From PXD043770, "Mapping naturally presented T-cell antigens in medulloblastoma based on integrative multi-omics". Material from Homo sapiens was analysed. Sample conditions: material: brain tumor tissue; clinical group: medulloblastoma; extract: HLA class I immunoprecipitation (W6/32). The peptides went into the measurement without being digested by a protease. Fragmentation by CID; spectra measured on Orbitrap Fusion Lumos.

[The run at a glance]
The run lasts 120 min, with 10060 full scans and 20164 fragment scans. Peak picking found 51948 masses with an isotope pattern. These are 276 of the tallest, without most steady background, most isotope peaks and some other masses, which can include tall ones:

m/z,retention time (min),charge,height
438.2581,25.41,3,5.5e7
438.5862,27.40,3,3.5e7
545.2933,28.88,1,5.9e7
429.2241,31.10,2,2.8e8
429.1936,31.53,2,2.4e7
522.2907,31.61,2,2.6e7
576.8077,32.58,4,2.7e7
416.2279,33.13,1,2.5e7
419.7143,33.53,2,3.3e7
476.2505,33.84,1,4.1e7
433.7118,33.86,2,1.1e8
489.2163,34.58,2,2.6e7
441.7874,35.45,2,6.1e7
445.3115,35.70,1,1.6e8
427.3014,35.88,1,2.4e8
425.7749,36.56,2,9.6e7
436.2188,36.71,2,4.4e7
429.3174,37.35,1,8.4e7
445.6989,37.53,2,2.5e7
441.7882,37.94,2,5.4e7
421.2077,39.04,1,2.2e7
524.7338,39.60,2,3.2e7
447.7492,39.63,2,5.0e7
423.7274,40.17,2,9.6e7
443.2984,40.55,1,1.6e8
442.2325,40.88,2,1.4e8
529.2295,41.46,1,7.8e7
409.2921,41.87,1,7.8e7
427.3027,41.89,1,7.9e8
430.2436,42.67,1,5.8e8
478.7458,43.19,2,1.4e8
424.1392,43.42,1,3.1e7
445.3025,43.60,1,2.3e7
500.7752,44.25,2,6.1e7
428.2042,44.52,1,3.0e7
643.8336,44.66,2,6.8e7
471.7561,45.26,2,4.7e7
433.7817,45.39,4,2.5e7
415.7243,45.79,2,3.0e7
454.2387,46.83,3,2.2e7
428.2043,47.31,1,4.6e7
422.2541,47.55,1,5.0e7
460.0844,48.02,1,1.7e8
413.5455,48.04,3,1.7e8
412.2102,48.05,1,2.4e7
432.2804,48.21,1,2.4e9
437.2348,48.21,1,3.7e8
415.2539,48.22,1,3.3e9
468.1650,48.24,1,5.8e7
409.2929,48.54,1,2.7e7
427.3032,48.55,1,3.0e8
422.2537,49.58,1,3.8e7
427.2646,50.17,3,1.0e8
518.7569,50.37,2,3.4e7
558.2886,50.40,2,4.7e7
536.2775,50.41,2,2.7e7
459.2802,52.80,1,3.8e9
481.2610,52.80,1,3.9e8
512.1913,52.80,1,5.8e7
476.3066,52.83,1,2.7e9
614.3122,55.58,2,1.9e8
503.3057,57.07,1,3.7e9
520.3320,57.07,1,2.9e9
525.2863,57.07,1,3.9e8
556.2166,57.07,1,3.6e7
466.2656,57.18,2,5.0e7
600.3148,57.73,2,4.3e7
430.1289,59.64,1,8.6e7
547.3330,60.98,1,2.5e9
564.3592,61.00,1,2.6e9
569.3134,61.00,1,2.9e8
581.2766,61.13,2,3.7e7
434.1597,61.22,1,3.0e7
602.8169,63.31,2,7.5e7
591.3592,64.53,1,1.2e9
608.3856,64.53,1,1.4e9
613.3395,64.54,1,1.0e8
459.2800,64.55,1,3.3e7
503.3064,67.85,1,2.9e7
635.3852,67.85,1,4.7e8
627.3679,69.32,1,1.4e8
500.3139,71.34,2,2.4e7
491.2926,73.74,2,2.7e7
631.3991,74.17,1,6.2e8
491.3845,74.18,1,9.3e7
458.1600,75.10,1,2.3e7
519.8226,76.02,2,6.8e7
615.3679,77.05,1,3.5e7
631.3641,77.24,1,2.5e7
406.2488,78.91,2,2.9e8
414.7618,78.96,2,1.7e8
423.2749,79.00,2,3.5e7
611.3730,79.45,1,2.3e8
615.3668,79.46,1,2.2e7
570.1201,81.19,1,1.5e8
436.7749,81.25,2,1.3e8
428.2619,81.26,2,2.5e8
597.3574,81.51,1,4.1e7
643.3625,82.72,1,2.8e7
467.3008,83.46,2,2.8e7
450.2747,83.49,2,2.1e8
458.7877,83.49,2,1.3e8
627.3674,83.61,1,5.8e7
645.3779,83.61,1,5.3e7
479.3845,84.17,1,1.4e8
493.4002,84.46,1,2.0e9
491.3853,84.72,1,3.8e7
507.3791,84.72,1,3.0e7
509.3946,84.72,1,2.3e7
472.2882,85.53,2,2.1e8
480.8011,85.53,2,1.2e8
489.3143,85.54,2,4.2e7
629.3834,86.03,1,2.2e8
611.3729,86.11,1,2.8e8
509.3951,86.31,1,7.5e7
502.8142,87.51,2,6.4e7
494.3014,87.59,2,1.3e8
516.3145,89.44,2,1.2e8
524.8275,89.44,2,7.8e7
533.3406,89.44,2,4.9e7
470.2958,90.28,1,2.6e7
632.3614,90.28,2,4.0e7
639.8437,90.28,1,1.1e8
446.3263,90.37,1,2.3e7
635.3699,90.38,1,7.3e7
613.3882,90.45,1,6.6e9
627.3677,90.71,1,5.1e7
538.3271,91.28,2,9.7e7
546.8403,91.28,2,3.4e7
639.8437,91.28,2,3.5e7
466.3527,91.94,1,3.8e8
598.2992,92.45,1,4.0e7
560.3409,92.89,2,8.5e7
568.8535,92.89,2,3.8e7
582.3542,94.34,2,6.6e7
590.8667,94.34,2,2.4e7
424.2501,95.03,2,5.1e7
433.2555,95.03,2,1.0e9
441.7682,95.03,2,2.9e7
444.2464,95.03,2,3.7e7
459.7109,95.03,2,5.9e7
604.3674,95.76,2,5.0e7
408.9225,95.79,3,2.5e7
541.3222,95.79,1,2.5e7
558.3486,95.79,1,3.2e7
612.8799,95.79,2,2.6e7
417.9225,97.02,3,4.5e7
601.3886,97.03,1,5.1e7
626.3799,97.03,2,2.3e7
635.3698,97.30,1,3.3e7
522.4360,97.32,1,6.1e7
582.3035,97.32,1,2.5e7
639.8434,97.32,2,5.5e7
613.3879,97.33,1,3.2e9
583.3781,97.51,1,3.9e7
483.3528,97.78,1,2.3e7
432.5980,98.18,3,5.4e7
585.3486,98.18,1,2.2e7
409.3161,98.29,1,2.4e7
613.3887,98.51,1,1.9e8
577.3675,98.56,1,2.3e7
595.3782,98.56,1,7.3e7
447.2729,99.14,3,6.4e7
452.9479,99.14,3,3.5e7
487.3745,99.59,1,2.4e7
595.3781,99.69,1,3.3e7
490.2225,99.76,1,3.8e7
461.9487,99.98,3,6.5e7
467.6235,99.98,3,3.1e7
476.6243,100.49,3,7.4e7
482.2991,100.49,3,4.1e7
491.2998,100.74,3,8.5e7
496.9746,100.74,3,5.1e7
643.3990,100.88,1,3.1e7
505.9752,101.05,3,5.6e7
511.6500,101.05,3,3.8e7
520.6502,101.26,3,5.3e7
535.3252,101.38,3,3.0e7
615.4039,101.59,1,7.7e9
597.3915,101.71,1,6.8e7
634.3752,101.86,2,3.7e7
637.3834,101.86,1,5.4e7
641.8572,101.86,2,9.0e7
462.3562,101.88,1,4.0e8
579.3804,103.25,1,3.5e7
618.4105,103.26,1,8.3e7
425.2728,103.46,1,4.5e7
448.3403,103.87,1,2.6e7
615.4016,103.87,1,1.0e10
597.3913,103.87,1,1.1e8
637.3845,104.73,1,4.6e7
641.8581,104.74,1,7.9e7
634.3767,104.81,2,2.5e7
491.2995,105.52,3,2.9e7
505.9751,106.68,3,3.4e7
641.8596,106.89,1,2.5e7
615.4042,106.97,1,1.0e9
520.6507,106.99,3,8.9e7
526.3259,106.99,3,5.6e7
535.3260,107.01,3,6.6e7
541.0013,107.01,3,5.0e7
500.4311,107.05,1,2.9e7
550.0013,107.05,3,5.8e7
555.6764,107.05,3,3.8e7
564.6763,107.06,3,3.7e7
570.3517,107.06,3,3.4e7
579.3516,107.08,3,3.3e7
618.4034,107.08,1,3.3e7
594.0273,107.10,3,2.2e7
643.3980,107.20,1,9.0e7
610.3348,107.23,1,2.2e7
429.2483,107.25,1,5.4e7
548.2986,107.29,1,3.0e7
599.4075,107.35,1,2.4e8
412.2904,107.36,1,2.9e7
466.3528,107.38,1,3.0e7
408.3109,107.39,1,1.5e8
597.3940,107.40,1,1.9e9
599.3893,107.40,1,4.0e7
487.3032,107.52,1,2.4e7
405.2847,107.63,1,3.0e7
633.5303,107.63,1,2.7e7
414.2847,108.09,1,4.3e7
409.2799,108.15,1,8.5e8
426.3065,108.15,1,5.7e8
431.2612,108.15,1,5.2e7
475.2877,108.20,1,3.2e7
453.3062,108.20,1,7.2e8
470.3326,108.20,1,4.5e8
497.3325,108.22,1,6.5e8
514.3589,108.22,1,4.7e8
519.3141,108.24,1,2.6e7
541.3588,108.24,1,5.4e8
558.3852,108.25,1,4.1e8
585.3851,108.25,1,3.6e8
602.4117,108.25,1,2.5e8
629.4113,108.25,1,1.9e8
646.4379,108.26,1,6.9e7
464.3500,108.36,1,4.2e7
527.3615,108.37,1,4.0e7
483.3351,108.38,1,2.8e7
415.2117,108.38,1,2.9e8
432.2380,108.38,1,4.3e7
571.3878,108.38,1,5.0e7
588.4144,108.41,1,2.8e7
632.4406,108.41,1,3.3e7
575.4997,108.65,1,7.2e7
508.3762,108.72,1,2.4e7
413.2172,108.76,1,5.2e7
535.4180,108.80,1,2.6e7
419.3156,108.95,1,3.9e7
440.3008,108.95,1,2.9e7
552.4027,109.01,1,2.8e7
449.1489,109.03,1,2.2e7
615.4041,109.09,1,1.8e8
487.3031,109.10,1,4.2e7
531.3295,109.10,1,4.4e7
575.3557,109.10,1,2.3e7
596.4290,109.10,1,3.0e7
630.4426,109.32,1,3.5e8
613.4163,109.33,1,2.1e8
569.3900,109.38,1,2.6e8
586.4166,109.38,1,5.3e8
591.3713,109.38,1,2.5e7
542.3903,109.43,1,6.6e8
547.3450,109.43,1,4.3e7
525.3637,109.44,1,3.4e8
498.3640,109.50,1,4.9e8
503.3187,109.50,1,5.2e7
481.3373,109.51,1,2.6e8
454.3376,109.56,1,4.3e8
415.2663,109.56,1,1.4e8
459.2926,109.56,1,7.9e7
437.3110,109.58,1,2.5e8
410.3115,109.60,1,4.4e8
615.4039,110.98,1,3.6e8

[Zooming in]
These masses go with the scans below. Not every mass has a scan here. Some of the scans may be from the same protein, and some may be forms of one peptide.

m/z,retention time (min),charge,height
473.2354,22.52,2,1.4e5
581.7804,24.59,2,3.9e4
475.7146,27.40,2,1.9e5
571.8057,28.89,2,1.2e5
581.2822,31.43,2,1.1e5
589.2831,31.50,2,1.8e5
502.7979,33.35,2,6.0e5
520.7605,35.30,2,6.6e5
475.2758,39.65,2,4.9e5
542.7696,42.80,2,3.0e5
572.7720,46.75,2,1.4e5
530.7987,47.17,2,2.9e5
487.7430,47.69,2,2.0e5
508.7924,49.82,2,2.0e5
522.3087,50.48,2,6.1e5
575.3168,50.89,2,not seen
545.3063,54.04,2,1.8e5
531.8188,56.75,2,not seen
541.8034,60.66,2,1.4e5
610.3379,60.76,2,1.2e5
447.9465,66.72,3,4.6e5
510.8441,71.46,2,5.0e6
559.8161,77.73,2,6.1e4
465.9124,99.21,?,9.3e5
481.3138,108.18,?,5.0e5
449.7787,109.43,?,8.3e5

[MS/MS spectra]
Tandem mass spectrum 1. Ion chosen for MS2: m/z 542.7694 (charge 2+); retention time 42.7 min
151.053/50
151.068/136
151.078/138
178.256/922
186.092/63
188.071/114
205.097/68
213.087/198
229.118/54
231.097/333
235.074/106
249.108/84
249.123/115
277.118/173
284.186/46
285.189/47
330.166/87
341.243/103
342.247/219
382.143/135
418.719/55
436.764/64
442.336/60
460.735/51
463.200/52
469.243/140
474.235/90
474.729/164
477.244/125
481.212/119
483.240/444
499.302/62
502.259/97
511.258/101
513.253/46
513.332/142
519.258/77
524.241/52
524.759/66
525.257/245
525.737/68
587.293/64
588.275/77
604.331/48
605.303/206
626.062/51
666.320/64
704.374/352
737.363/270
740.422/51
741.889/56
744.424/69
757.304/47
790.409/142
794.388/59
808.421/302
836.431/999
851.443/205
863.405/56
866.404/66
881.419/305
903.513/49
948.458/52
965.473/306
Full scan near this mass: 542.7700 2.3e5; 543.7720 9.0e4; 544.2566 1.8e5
Assignments:
- y2 +ET, 249.108
- y7, 808.421
- b2 +FE, 277.118
- b4 +NK, 519.258
- b5 +F, 666.320
- b6 +A, 737.363
- b7 +V, 836.431
- b7 2+, 418.719
- b8 +E, 965.473
- b8 2+, 483.240
- y2-H2O, 231.097
- y3-H2O, 330.166
- y7-H2O, 790.409
- b8-H2O 2+, 474.235
- b8-NH3 2+, 474.729
- a2, 249.123
- int(VE), 229.118
Match: FENKFAVET
Reliability: 99%
Source protein: Integral membrane protein 2B (ITM2B, Q9Y287)
Probable co-eluting peptide: M(ox)SFVQKGSW, charge 2, m/z 543.26; its peaks: y1 205.097, b2 235.074, b3 382.143, y4 477.244, b4 481.212, y5 605.303, y6 704.374, b7 794.388, y7 851.443, b8 881.419

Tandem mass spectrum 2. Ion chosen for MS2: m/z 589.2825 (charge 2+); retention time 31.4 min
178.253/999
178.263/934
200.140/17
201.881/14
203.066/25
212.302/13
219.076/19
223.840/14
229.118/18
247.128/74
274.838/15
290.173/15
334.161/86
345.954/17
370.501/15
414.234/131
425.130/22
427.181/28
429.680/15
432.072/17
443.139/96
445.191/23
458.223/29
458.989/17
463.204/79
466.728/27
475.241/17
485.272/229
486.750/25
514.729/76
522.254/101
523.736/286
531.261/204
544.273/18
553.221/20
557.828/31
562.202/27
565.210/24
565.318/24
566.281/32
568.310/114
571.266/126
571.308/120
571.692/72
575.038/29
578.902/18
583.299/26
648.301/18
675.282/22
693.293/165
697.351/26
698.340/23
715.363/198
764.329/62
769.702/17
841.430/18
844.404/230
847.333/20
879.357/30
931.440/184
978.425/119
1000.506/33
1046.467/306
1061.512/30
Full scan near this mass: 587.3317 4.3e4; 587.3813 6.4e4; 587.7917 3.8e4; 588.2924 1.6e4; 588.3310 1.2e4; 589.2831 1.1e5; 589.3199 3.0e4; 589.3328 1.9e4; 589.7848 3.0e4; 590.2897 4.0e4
Assignments:
- y2 +DL, 247.128
- y3 +S, 334.161
- y4 +E, 463.204
- y6 +TE, 693.293
- y7 +A, 764.329
- y8 +D, 879.357
- y9 +V, 978.425
- b2 +AK, 200.140
- b4 +VD, 414.234
- b5 +A, 485.272
- b7 +TE, 715.363
- b8 +E, 844.404
- b9 +S, 931.440
- b10 +D, 1046.467
- b10 2+, 523.736
- y2-H2O, 229.118
- y4-H2O, 445.191
- y6-H2O, 675.282
- b6-H2O, 568.310
- b7-H2O, 697.351
- b7-NH3, 698.340
- b10-H2O 2+, 514.729
- int(SD), 203.066
Match: AKVDATEESDL
Reliability: 99%
Source protein: Protein disulfide-isomerase (P4HB, P07237)

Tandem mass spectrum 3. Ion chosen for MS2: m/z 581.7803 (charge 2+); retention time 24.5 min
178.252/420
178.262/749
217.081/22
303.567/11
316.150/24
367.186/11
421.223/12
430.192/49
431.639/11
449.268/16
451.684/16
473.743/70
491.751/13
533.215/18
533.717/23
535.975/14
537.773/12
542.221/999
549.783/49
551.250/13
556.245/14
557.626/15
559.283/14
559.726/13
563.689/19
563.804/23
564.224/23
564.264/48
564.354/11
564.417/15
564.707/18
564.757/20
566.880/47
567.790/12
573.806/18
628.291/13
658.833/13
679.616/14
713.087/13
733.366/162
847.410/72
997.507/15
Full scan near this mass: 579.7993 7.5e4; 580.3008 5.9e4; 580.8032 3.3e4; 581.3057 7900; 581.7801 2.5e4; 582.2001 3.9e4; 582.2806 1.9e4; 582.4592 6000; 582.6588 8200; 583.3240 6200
Assignments:
- y3 +RVM(ox), 421.223
- y6 +PNT, 733.366
- y6 2+, 367.186
- y7 +N, 847.410
- y8 2+ +V, 473.743
- b2 +SE, 217.081
- b3 +V, 316.150
- b4 +N, 430.192
- b9, 997.507
- p-CH4SO 2+, 549.783
Match: SEVNPNTRVM(ox)
Reliability: 90%
Source protein: ORM1-like protein 3 (ORMDL3, Q8N138) (or a close relative)

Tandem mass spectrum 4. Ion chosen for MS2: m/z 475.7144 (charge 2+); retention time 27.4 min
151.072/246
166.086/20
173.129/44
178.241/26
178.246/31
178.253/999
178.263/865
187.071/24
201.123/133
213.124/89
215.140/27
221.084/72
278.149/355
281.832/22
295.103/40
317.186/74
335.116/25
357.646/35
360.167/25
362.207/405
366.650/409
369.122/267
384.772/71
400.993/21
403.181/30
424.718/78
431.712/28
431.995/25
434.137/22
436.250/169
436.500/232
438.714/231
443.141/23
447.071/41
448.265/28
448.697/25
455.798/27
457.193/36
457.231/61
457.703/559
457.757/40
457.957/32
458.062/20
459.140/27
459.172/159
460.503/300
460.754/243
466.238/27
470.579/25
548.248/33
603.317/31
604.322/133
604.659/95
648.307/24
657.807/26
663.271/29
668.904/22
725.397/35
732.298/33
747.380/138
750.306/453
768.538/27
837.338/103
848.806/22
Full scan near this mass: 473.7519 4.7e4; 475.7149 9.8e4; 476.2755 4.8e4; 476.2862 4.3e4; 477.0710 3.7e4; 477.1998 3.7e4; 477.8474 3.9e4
Assignments:
- y1 +F, 166.086
- y3 +GH, 360.167
- y5 +TS, 548.248
- y6 +D, 663.271
- y7 +S, 750.306
- y8 +S, 837.338
- b2 +LS, 201.123
- b4 +SD, 403.181
- y7-H2O, 732.298
- y7-H2O 2+, 366.650
- a2, 173.129
Match: LSSDTSGHF
Reliability: 99%
Source protein: Annexin A6 (ANXA6, P08133)

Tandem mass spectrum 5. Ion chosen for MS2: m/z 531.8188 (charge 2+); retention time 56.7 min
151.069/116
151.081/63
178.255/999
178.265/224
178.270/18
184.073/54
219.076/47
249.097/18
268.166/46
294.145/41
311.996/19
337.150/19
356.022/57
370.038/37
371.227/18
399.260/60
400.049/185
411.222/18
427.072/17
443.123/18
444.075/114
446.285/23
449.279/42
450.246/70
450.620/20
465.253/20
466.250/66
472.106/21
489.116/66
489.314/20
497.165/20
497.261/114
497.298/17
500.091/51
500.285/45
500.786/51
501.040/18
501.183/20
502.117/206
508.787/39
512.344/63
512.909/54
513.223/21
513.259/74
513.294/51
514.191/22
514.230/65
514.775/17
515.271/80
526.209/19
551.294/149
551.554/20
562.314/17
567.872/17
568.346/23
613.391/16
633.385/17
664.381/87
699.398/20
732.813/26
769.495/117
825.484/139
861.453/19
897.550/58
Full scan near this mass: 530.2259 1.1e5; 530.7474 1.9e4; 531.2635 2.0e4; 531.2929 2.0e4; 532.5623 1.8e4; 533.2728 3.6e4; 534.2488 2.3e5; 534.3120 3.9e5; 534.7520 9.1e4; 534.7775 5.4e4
Assignments:
- y2 +QF, 294.145
- y3 +R, 450.246
- y4 +T, 551.294
- y5 +I, 664.381
- b4, 399.260
- b5 +I, 512.344
- b6 +T, 613.391
- b7 +R, 769.495
- b8 +Q, 897.550
- b8 2+, 449.279
- b3-H2O, 268.166
Match: ATLLITRQF
Reliability: 99%
Source protein: Anoctamin-8 (ANO8, Q9HCE9)

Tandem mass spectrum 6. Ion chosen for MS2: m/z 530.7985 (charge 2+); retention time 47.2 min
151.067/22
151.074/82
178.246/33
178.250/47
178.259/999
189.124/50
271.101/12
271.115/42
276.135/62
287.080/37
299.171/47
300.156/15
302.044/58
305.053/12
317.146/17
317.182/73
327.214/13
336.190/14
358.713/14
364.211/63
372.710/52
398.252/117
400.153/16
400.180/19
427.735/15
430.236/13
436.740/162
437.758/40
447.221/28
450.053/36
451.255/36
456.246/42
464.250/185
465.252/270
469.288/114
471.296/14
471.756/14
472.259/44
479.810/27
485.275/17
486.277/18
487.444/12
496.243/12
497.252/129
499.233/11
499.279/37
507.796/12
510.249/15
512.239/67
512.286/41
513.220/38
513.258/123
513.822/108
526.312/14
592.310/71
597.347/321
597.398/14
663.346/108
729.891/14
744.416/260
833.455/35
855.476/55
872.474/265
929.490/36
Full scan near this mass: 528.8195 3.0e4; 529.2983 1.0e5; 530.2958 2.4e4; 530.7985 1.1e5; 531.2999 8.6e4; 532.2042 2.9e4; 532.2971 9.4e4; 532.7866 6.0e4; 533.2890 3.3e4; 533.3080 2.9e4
Assignments:
- y2 +GL, 189.124
- y3 +Q, 317.182
- y4 +F, 464.250
- y6 +GA, 592.310
- y7 +A, 663.346
- y9 +VA, 833.455
- b3 +ARV, 327.214
- b4 +A, 398.252
- b5 +A, 469.288
- b6 +G, 526.312
- b7 +A, 597.347
- b8 +F, 744.416
- b8 2+, 372.710
- b9 +Q, 872.474
- b9 2+, 436.740
- b10 +G, 929.490
- b10 2+, 465.252
- y3-H2O, 299.171
- y3-NH3, 300.156
- y4-NH3, 447.221
- b9-H2O 2+, 427.735
- b10-H2O 2+, 456.246
- int(FQ), 276.135
Match: ARVAAGAFQGL
Reliability: 99%
Source protein: Leucine-rich alpha-2-glycoprotein (LRG1, P02750)

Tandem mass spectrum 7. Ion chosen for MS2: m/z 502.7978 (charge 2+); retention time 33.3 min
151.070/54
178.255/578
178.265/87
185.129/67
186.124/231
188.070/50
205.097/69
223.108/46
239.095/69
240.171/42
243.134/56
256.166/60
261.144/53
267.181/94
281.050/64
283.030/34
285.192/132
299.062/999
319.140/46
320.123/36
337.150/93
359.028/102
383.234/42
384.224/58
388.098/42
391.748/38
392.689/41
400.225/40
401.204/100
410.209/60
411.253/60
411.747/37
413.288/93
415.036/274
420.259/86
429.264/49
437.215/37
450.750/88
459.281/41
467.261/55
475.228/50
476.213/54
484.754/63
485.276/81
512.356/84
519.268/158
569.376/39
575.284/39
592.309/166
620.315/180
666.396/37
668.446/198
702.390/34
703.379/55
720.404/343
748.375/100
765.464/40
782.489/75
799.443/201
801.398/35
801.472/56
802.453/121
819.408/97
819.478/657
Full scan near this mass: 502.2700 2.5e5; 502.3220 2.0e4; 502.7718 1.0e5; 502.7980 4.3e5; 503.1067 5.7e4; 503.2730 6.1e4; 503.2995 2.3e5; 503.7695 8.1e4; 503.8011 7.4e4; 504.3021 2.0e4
Assignments:
- y2 +GF, 223.108
- y3 +N, 337.150
- y6 +VGV, 592.309
- y7 +K, 720.404
- y8 +V, 819.478
- b2 +GK, 186.124
- b3 +V, 285.192
- b4 +K, 413.288
- b5 +V, 512.356
- b6 +G, 569.376
- b7 +V, 668.446
- b8 +N, 782.489
- b8 2+, 391.748
- b9 2+ +G, 420.259
- y3-H2O, 319.140
- y3-NH3, 320.123
- y5-NH3, 476.213
- y6-NH3, 575.284
- y7-NH3, 703.379
- y8-NH3, 802.453
- b3-H2O, 267.181
- b8-NH3, 765.464
- b8-NH3 2+, 383.234
- b9-H2O 2+, 411.253
- b9-NH3 2+, 411.747
Match: GKVKVGVNGF
Reliability: 99%
Source protein: Glyceraldehyde-3-phosphate dehydrogenase (GAPDH, P04406)
Probable co-eluting peptide: IAAQTGTRW, charge 2, m/z 502.27; its peaks: b2 185.129, y1 205.097, b3 256.166, b4 384.224, y4 519.268, y5 620.315, y6 748.375, b8 799.443, y7 819.408

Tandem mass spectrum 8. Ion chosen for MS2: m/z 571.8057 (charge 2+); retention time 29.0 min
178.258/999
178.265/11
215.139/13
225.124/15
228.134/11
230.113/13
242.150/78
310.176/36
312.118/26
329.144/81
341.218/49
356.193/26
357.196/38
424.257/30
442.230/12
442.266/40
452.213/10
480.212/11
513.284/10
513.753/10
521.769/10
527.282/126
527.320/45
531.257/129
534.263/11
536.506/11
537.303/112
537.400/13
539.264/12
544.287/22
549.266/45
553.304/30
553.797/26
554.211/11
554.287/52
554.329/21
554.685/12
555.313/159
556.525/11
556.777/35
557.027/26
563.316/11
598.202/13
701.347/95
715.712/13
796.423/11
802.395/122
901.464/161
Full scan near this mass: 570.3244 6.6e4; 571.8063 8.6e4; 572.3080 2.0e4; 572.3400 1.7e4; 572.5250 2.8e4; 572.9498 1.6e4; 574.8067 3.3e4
Assignments:
- y6, 701.347
- y7 +T, 802.395
- y8 +V, 901.464
- b2 +IQ, 242.150
- b3 +V, 341.218
- b4 +T, 442.266
- b7 +PQE, 796.423
- b9 2+ +KE, 527.282
- y8-H2O 2+, 442.230
- b2-NH3, 225.124
- b4-H2O, 424.257
Match: IQVTPQEKEA
Reliability: 99%
Source protein: UV excision repair protein RAD23 homolog A (RAD23A, P54725) (or a close relative)

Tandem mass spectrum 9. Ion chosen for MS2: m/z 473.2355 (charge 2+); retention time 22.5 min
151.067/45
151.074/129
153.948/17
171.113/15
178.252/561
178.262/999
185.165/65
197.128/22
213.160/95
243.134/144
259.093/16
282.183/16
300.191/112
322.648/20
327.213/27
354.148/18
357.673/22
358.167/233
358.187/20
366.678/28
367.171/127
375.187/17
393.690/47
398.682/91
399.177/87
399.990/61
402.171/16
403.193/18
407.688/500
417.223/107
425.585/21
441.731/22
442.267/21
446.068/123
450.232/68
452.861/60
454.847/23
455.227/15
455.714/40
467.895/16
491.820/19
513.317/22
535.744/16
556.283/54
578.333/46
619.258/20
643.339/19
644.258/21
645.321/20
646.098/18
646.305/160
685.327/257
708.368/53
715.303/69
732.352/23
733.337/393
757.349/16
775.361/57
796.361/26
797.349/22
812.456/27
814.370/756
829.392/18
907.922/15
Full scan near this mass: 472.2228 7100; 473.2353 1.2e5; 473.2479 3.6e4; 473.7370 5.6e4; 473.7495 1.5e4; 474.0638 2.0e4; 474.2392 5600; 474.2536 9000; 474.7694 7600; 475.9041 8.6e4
Assignments:
- y5, 619.258
- y6 +R, 775.361
- b2 +AV, 171.113
- b3 +R, 327.213
- b5 +ND, 556.283
- b6 +E, 685.327
- b7 +E, 814.370
- b7 2+, 407.688
- y2-H2O, 243.134
- y6-H2O, 757.349
- b7-H2O, 796.361
- b7-NH3, 797.349
- b7-H2O 2+, 398.682
- b7-NH3 2+, 399.177
Match: AVRNDEEL
Reliability: 95%
Source protein: Histone H2A type 2-B (H2AC21, Q8IUE6)

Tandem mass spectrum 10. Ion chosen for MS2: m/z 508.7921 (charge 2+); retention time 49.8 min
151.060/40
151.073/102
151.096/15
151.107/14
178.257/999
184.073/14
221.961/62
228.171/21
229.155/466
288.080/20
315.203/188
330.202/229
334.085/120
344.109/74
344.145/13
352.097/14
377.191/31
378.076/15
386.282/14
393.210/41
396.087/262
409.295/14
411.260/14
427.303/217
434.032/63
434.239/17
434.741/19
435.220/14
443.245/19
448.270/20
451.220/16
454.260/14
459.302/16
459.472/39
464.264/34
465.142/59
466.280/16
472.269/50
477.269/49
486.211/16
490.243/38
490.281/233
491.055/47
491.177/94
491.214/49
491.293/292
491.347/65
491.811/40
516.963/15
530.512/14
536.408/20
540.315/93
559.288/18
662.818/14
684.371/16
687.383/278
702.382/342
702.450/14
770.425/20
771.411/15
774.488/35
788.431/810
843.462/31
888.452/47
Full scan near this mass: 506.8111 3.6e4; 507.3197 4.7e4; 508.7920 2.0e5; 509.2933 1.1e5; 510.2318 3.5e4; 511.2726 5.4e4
Assignments:
- y2 +PL, 229.155
- y3 +T, 330.202
- y4 +F, 477.269
- y7 +PGA, 702.382
- b2 +KV, 228.171
- b3 +S, 315.203
- b6 +PGA, 540.315
- b7 +F, 687.383
- b8 +T, 788.431
- b9 2+ +P, 443.245
- y7-H2O, 684.371
- b8-H2O, 770.425
- b8-NH3, 771.411
- b9-H2O 2+, 434.239
- b9-H2O 2+ M+1, 434.741
Match: KVSPGAFTPL
Reliability: 99%
Source protein: Decorin (DCN, P07585)

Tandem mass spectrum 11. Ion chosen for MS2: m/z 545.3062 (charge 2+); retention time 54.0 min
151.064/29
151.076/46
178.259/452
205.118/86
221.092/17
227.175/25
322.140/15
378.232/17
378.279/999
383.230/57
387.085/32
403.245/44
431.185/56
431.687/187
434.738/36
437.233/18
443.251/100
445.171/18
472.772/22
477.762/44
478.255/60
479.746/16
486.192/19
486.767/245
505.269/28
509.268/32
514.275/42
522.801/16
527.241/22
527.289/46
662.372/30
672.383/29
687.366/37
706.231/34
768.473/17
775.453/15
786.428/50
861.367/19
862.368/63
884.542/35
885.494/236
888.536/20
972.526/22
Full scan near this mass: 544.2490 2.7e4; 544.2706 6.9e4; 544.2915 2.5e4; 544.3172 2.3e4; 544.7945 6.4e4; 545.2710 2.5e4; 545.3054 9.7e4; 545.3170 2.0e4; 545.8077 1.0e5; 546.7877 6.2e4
Assignments:
- y2 +SV, 205.118
- y7, 687.366
- b3 +FRV, 403.245
- b6 +PTA, 672.383
- b7 +N, 786.428
- b8 +V, 885.494
- b8 2+, 443.251
- b9 +S, 972.526
- b9 2+, 486.767
- b8-NH3 2+, 434.738
- b9-H2O 2+, 477.762
- b9-NH3 2+, 478.255
Match: FRVPTANVSV
Reliability: 98%
Source protein: Glyceraldehyde-3-phosphate dehydrogenase (GAPDH, P04406)

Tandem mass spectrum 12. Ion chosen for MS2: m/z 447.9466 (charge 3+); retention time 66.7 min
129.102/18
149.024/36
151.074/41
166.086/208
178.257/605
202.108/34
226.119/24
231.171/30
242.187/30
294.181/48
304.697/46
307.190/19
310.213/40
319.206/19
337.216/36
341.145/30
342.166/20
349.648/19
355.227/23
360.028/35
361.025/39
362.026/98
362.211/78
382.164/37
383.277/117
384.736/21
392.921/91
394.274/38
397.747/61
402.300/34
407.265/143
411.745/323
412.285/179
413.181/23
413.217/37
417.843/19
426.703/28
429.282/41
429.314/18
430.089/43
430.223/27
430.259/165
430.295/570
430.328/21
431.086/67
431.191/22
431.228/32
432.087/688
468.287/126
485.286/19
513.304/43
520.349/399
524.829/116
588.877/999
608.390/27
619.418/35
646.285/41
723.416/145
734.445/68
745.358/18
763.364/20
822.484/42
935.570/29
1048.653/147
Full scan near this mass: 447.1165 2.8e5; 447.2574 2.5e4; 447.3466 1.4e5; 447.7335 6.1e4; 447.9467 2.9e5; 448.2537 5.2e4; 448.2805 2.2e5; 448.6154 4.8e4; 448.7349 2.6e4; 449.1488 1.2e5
Assignments:
- y1 +F, 166.086
- y2 +K, 294.181
- y3 +L, 407.265
- y4 +I, 520.349
- y5 +V, 619.418
- y5 2+, 310.213
- y6 +D, 734.445
- b3 +RIL, 383.277
- b5 +PQ, 608.390
- b5 2+, 304.697
- b6 +D, 723.416
- b6 2+, 362.211
- b7 +V, 822.484
- b7 2+, 411.745
- b8 +I, 935.570
- b8 2+, 468.287
- b9 +L, 1048.653
- b9 2+, 524.829
- b10 2+ +K, 588.877
- int(PQ), 226.119
- int(LK), 242.187
- int(PQD), 341.145
Match: RILPQDVILKF
Reliability: 99%
Source protein: Probable ATP-dependent RNA helicase DDX27 (DDX27, Q96GQ7)

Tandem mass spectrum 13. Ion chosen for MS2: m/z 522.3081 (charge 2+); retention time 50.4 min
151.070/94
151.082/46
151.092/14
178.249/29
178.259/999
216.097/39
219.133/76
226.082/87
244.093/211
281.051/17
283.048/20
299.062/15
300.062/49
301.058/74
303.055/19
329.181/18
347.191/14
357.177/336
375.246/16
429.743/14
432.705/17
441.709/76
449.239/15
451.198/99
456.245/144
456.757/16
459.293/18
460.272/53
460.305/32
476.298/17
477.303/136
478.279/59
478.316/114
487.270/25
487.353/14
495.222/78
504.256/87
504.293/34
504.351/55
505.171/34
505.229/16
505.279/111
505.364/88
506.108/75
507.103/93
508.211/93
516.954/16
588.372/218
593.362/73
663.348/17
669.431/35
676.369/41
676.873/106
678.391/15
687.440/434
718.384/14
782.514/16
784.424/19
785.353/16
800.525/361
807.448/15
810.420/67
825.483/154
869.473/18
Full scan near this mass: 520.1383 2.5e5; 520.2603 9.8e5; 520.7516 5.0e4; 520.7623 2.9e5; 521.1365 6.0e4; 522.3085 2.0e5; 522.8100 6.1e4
Assignments:
- y2 +SL, 219.133
- y3 +Q, 347.191
- y4 +I, 460.272
- y5 +K, 588.372
- y6 +V, 687.440
- y7 +I, 800.525
- b2 +NE, 244.093
- b3 +I, 357.177
- b4 +V, 456.245
- b7 +KIQ, 825.483
- b8 2+ +S, 456.757
- y6-H2O, 669.431
- y7-H2O, 782.514
- b2-H2O, 226.082
- a2, 216.097
- a3, 329.181
Match: NEIVKIQSL
Reliability: 99%
Source protein: Ras GTPase-activating-like protein IQGAP2 (IQGAP2, Q13576)

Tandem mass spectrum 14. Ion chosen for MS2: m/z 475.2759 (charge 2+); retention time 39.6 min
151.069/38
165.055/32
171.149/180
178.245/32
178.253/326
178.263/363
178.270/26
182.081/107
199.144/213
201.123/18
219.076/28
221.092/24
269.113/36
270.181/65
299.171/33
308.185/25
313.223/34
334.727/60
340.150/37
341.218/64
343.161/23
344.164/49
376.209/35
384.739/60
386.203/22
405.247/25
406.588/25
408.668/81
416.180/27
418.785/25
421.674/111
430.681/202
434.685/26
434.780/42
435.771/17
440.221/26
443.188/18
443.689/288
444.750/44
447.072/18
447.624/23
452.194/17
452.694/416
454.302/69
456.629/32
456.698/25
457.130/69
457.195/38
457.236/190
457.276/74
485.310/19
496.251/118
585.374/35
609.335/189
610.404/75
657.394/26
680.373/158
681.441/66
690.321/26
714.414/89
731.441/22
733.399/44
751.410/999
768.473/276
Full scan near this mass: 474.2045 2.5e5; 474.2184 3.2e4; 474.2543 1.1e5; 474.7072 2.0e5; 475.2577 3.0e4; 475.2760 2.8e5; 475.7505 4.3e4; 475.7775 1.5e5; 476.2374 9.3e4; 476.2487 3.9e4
Assignments:
- y1 +Y, 182.081
- y2 +S, 269.113
- y3 +A, 340.150
- y4 +R, 496.251
- y5 +L, 609.335
- y6 +A, 680.373
- y7 +A, 751.410
- y7 2+, 376.209
- b2 +VV, 199.144
- b3 +A, 270.181
- b4 +A, 341.218
- b5 +L, 454.302
- b6 +R, 610.404
- b7 +A, 681.441
- b8 +S, 768.473
- b8 2+, 384.739
- y7-H2O, 733.399
- a2, 171.149
- a4, 313.223
Match: VVAALRASY
Reliability: 99%
Source protein: UV excision repair protein RAD23 homolog A (RAD23A, P54725)

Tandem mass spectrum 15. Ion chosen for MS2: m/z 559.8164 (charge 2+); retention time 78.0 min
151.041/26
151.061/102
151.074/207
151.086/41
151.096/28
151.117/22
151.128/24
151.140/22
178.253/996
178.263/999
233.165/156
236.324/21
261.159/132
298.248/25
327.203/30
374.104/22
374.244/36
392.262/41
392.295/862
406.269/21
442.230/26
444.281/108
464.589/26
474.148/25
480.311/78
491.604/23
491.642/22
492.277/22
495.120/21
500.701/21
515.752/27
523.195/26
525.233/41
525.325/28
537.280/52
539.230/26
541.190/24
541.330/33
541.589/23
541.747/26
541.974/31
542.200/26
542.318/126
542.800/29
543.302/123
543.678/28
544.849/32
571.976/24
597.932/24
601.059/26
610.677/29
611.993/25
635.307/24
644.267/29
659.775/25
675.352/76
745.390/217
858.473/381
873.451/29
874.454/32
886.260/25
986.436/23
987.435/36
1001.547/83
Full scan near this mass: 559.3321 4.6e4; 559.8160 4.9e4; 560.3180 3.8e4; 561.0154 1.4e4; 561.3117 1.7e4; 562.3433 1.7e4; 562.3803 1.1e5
Assignments:
- y4, 444.281
- y6 +WD, 745.390
- y7 +L, 858.473
- b2 +FL, 261.159
- b3 +L, 374.244
- b5 +WD, 675.352
- b7 +PT, 873.451
- b8 +K, 1001.547
- b4-H2O, 542.318
- b8-H2O 2+, 492.277
- a2, 233.165
- int(PTK), 327.203
- int(DPTK), 442.230
Match: FLLWDPTKV
Reliability: 98%
Source protein: Flavin reductase (NADPH) (BLVRB, P30043)

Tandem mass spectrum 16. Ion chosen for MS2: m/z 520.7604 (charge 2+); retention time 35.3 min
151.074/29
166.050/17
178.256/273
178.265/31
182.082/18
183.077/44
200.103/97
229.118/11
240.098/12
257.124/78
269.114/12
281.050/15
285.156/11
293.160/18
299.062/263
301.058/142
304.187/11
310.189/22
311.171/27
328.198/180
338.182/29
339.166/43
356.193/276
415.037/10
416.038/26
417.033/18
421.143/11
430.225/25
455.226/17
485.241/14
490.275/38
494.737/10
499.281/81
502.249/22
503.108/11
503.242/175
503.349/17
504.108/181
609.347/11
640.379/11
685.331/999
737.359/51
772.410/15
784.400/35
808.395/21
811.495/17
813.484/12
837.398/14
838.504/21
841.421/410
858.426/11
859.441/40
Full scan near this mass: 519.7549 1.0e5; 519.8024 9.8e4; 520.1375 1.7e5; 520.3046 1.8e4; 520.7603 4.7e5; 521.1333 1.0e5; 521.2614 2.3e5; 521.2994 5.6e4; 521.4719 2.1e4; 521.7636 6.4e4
Assignments:
- y1 +Y, 182.082
- y2 +S, 269.114
- y5 +PRY, 685.331
- y6 +V, 784.400
- y7 +G, 841.421
- y8 2+ +Q, 485.241
- b2 +AQ, 200.103
- b3 +G, 257.124
- b4 +V, 356.193
- b6 +PR, 609.347
- b7 +Y, 772.410
- b8 +S, 859.441
- b8 2+, 430.225
- b2-NH3, 183.077
- b3-NH3, 240.098
- b4-H2O, 338.182
- b4-NH3, 339.166
- a4, 328.198
- int(QGV), 285.156
Match: AQGVPRYSY
Reliability: 99%
Source protein: Zinc finger protein 460 (ZNF460, Q14592)

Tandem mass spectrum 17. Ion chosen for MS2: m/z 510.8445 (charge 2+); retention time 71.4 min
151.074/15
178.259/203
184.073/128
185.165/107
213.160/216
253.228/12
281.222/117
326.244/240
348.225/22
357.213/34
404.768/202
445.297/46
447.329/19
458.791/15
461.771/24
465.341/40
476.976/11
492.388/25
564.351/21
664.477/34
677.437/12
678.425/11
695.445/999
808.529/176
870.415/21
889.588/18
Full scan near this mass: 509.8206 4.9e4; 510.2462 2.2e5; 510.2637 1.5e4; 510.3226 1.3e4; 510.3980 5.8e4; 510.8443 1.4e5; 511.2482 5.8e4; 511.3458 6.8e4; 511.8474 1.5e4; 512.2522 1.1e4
Assignments:
- y3 +PQL, 357.213
- y6 +PKL, 695.445
- y6 2+, 348.225
- y7 +I, 808.529
- y7 2+, 404.768
- b2 +VL, 213.160
- b3 +I, 326.244
- b6 +PKL, 664.477
- b8 +PQ, 889.588
- b8 2+, 445.297
- y6-NH3, 678.425
- a2, 185.165
- int(PKLPQ), 564.351
Match: VLIPKLPQL
Reliability: 99%
Source protein: ORM1-like protein 3 (ORMDL3, Q8N138)

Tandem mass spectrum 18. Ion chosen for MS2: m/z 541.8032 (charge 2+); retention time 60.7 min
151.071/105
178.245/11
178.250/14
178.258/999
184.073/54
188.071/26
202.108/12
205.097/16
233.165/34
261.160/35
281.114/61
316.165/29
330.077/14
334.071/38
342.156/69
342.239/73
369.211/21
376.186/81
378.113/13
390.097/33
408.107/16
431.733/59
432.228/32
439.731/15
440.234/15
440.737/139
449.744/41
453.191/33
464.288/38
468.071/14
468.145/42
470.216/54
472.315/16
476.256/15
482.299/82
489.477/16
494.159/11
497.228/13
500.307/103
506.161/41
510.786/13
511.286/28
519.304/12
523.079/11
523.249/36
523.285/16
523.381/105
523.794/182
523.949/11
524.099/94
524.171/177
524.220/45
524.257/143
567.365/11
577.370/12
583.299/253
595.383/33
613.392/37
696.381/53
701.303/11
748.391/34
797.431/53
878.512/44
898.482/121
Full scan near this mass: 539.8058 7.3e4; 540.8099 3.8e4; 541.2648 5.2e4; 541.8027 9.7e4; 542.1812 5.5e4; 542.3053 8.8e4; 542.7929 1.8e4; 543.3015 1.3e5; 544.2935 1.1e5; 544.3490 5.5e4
Assignments:
- y1 +W, 205.097
- y2 +H, 342.156
- y3 +Q, 470.216
- y4 +L, 583.299
- y5 +I, 696.381
- y6 +T, 797.431
- y7 +T, 898.482
- y7 2+, 449.744
- b5, 500.307
- b6 +L, 613.392
- b8 +QH, 878.512
- y3-NH3, 453.191
- y7-H2O 2+, 440.737
- y8-H2O 2+, 476.256
- b4-H2O, 369.211
- b5-H2O, 482.299
- b6-H2O, 595.383
- a5, 472.315
Match: LATTILQHW
Reliability: 99%
Source protein: DNA-dependent protein kinase catalytic subunit (PRKDC, P78527)

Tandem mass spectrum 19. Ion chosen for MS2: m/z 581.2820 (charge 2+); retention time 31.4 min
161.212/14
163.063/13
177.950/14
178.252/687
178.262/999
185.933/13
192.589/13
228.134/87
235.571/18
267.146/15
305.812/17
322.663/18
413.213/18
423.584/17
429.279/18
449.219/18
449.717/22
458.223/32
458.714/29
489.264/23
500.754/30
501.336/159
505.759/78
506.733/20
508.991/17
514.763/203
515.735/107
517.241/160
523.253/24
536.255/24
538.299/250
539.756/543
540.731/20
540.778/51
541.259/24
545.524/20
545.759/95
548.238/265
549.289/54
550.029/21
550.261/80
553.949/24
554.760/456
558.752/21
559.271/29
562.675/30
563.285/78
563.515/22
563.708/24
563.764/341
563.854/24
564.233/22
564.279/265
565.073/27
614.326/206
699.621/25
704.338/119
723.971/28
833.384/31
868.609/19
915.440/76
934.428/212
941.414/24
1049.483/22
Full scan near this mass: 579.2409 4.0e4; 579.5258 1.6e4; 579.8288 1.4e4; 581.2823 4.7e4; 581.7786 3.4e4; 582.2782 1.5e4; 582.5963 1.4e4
Assignments:
- y5, 548.238
- y6 +R, 704.338
- y7 +E, 833.384
- y8 +T, 934.428
- b2 +IN, 228.134
- b4 +TE, 458.223
- b5 +R, 614.326
- b8 +PGM(ox), 915.440
- b9 2+ +L, 514.763
- y8-H2O 2+, 458.714
- y9-H2O 2+, 515.735
- b8-H2O 2+, 449.219
- b9-H2O 2+, 505.759
Match: INTERPGM(ox)LD
Reliability: 98%
Source protein: Acyl-CoA-binding protein (DBI, P07108)

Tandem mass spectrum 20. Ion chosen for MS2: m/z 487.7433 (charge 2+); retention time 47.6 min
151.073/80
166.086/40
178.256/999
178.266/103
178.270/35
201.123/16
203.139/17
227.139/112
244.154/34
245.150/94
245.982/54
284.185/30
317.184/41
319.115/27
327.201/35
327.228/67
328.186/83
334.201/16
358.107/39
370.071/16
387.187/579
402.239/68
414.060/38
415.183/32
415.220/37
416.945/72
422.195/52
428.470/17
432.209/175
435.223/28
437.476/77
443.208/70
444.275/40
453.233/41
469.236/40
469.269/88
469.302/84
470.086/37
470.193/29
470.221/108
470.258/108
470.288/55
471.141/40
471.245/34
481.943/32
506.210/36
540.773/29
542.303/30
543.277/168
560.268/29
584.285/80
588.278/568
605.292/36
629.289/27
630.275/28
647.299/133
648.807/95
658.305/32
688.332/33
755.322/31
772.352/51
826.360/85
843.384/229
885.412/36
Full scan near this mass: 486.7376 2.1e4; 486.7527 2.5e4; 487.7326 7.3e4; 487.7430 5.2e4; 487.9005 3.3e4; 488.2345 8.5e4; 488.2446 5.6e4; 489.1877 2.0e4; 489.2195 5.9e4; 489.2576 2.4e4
Assignments:
- y2 +AL, 203.139
- y3 +N, 317.184
- y4 +D, 432.209
- y5 +Q, 560.268
- y6 +S, 647.299
- b3 +VDI, 328.186
- b4 +S, 415.220
- b5 +Q, 543.277
- b6 +D, 658.305
- b7 +N, 772.352
- b8 +A, 843.384
- y4-NH3, 415.183
- y6-H2O, 629.289
- y6-NH3, 630.275
- b7-NH3, 755.322
- b8-NH3, 826.360
Match: VDISQDNAL
Reliability: 99%
Source protein: SH3 domain-binding glutamic acid-rich-like protein 3 (SH3BGRL3, Q9H299)

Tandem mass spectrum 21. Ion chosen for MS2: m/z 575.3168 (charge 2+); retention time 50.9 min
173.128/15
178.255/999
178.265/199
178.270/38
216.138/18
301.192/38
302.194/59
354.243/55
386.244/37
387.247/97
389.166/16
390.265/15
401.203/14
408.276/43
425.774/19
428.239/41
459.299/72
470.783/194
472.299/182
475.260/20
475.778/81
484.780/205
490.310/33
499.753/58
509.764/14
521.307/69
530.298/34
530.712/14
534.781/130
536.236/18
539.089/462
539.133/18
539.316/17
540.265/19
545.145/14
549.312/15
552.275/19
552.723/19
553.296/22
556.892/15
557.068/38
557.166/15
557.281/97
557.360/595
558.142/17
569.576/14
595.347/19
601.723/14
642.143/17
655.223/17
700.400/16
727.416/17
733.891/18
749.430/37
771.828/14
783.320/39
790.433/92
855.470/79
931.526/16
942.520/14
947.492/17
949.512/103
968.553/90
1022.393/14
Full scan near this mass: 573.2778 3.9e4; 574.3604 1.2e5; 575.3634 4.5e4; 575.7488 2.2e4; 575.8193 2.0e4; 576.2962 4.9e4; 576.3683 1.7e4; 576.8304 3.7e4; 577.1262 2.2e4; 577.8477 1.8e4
Assignments:
- y6, 749.430
- y8 +AE, 949.512
- y8 2+, 475.260
- b4, 401.203
- b7 +GLR, 727.416
- b8 +Q, 855.470
- b8 2+, 428.239
- b9 +L, 968.553
- b9 2+, 484.780
- b6-H2O, 553.296
- b9-H2O 2+, 475.778
- a2, 173.128
Match: TVAEGLRQLY
Reliability: 90%
Source protein: EH domain-containing protein 1 (EHD1, Q9H4M9)

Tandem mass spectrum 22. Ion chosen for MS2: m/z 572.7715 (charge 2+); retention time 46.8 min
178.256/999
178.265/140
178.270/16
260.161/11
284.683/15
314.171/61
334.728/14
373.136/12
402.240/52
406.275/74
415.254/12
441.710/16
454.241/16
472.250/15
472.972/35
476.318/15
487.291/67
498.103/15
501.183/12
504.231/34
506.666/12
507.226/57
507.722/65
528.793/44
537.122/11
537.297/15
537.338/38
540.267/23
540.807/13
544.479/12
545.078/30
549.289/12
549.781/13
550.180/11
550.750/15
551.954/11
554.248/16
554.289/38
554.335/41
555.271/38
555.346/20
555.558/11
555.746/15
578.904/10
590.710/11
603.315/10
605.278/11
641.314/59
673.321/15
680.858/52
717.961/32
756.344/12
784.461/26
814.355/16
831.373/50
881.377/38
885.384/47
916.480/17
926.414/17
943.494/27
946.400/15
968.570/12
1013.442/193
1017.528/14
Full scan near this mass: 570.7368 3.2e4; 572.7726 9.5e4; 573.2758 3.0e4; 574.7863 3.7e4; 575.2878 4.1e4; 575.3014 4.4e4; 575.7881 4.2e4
Assignments:
- y2 +QL, 260.161
- y4 +DE, 504.231
- y5 +T, 605.278
- y7 +PE, 831.373
- y8 +D, 946.400
- b3 +VVD, 314.171
- b5 +PE, 540.267
- b6 +T, 641.314
- b7 +D, 756.344
- b8 +E, 885.384
- b9 +Q, 1013.442
Match: VVDPETDEQL
Reliability: 99%
Source protein: Na(+)/H(+) exchange regulatory cofactor NHE-RF1 (NHERF1, O14745)

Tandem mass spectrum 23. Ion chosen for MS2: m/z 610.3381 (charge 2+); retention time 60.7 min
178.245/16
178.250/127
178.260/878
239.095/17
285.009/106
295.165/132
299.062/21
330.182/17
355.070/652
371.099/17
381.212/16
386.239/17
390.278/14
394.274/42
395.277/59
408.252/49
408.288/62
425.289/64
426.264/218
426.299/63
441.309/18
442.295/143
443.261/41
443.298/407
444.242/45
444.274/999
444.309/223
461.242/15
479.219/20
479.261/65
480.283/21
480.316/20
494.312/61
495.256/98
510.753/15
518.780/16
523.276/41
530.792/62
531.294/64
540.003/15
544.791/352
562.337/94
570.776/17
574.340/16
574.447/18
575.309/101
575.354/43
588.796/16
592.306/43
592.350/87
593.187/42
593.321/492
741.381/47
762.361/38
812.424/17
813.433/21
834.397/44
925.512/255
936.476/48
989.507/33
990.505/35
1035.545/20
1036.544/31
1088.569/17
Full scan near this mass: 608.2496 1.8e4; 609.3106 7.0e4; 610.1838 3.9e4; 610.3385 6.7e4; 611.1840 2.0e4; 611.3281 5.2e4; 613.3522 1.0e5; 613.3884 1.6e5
Assignments:
- y2 +YL, 295.165
- y3 +L, 408.252
- y7, 936.476
- y8 +V, 1035.545
- b7, 812.424
- b8 +L, 925.512
- b9 +Y, 1088.569
- b9 2+, 544.791
- b4-H2O, 381.212
Match: ALVDQRELYL
Reliability: 45%
Source protein: Trafficking protein particle complex subunit 2-like protein (TRAPPC2L, Q9UL33), if the peptide is right

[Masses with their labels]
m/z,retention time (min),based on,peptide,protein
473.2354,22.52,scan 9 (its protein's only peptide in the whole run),AVRNDEEL,H2AC21 (rests on one peptide)
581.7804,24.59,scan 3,SEVNPNTRVM(ox),ORMDL3 (or a close relative)
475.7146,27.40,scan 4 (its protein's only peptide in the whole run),LSSDTSGHF,ANXA6 (rests on one peptide)
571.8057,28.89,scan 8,IQVTPQEKEA,RAD23A (or a close relative)
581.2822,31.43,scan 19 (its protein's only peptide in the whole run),INTERPGM(ox)LD,DBI (rests on one peptide)
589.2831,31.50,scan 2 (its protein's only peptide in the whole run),AKVDATEESDL,P4HB (rests on one peptide)
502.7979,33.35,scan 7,GKVKVGVNGF,GAPDH
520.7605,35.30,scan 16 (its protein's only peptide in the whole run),AQGVPRYSY,ZNF460 (rests on one peptide)
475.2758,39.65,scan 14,VVAALRASY,RAD23A
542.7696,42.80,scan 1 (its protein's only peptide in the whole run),FENKFAVET,ITM2B (rests on one peptide)
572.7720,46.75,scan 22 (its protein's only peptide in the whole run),VVDPETDEQL,NHERF1 (rests on one peptide)
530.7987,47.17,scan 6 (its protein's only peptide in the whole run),ARVAAGAFQGL,LRG1 (rests on one peptide)
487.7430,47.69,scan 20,VDISQDNAL,SH3BGRL3
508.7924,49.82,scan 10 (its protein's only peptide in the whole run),KVSPGAFTPL,DCN (rests on one peptide)
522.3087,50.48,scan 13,NEIVKIQSL,IQGAP2
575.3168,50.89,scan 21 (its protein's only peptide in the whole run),TVAEGLRQLY,EHD1 (rests on one peptide)
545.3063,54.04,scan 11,FRVPTANVSV,GAPDH
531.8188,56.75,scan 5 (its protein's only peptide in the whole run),ATLLITRQF,ANO8 (rests on one peptide)
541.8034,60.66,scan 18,LATTILQHW,PRKDC
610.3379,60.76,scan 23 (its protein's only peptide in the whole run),ALVDQRELYL (only a guess),"TRAPPC2L, if the peptide is right (rests on one peptide)"
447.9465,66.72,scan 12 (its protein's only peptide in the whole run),RILPQDVILKF,DDX27 (rests on one peptide)
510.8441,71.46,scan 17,VLIPKLPQL,ORMDL3
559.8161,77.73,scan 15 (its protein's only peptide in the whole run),FLLWDPTKV,BLVRB (rests on one peptide)
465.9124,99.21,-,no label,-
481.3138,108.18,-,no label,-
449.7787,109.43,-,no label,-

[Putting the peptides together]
- Scans 3 and 17: 2 peptides of ORM1-like protein 3 (ORMDL3, Q8N138). These scans cover residues 8-17 and 134-142 of its 153 residues. 1 of the peptides could also come from a close relative.
- Scans 7 and 11: 2 peptides of Glyceraldehyde-3-phosphate dehydrogenase (GAPDH, P04406). These scans cover residues 2-11 and 233-242 of its 335 residues.
- Scans 8 and 14: 2 peptides of UV excision repair protein RAD23 homolog A (RAD23A, P54725). These scans cover residues 180-188 and 314-323 of its 363 residues. 1 of the peptides could also come from a close relative.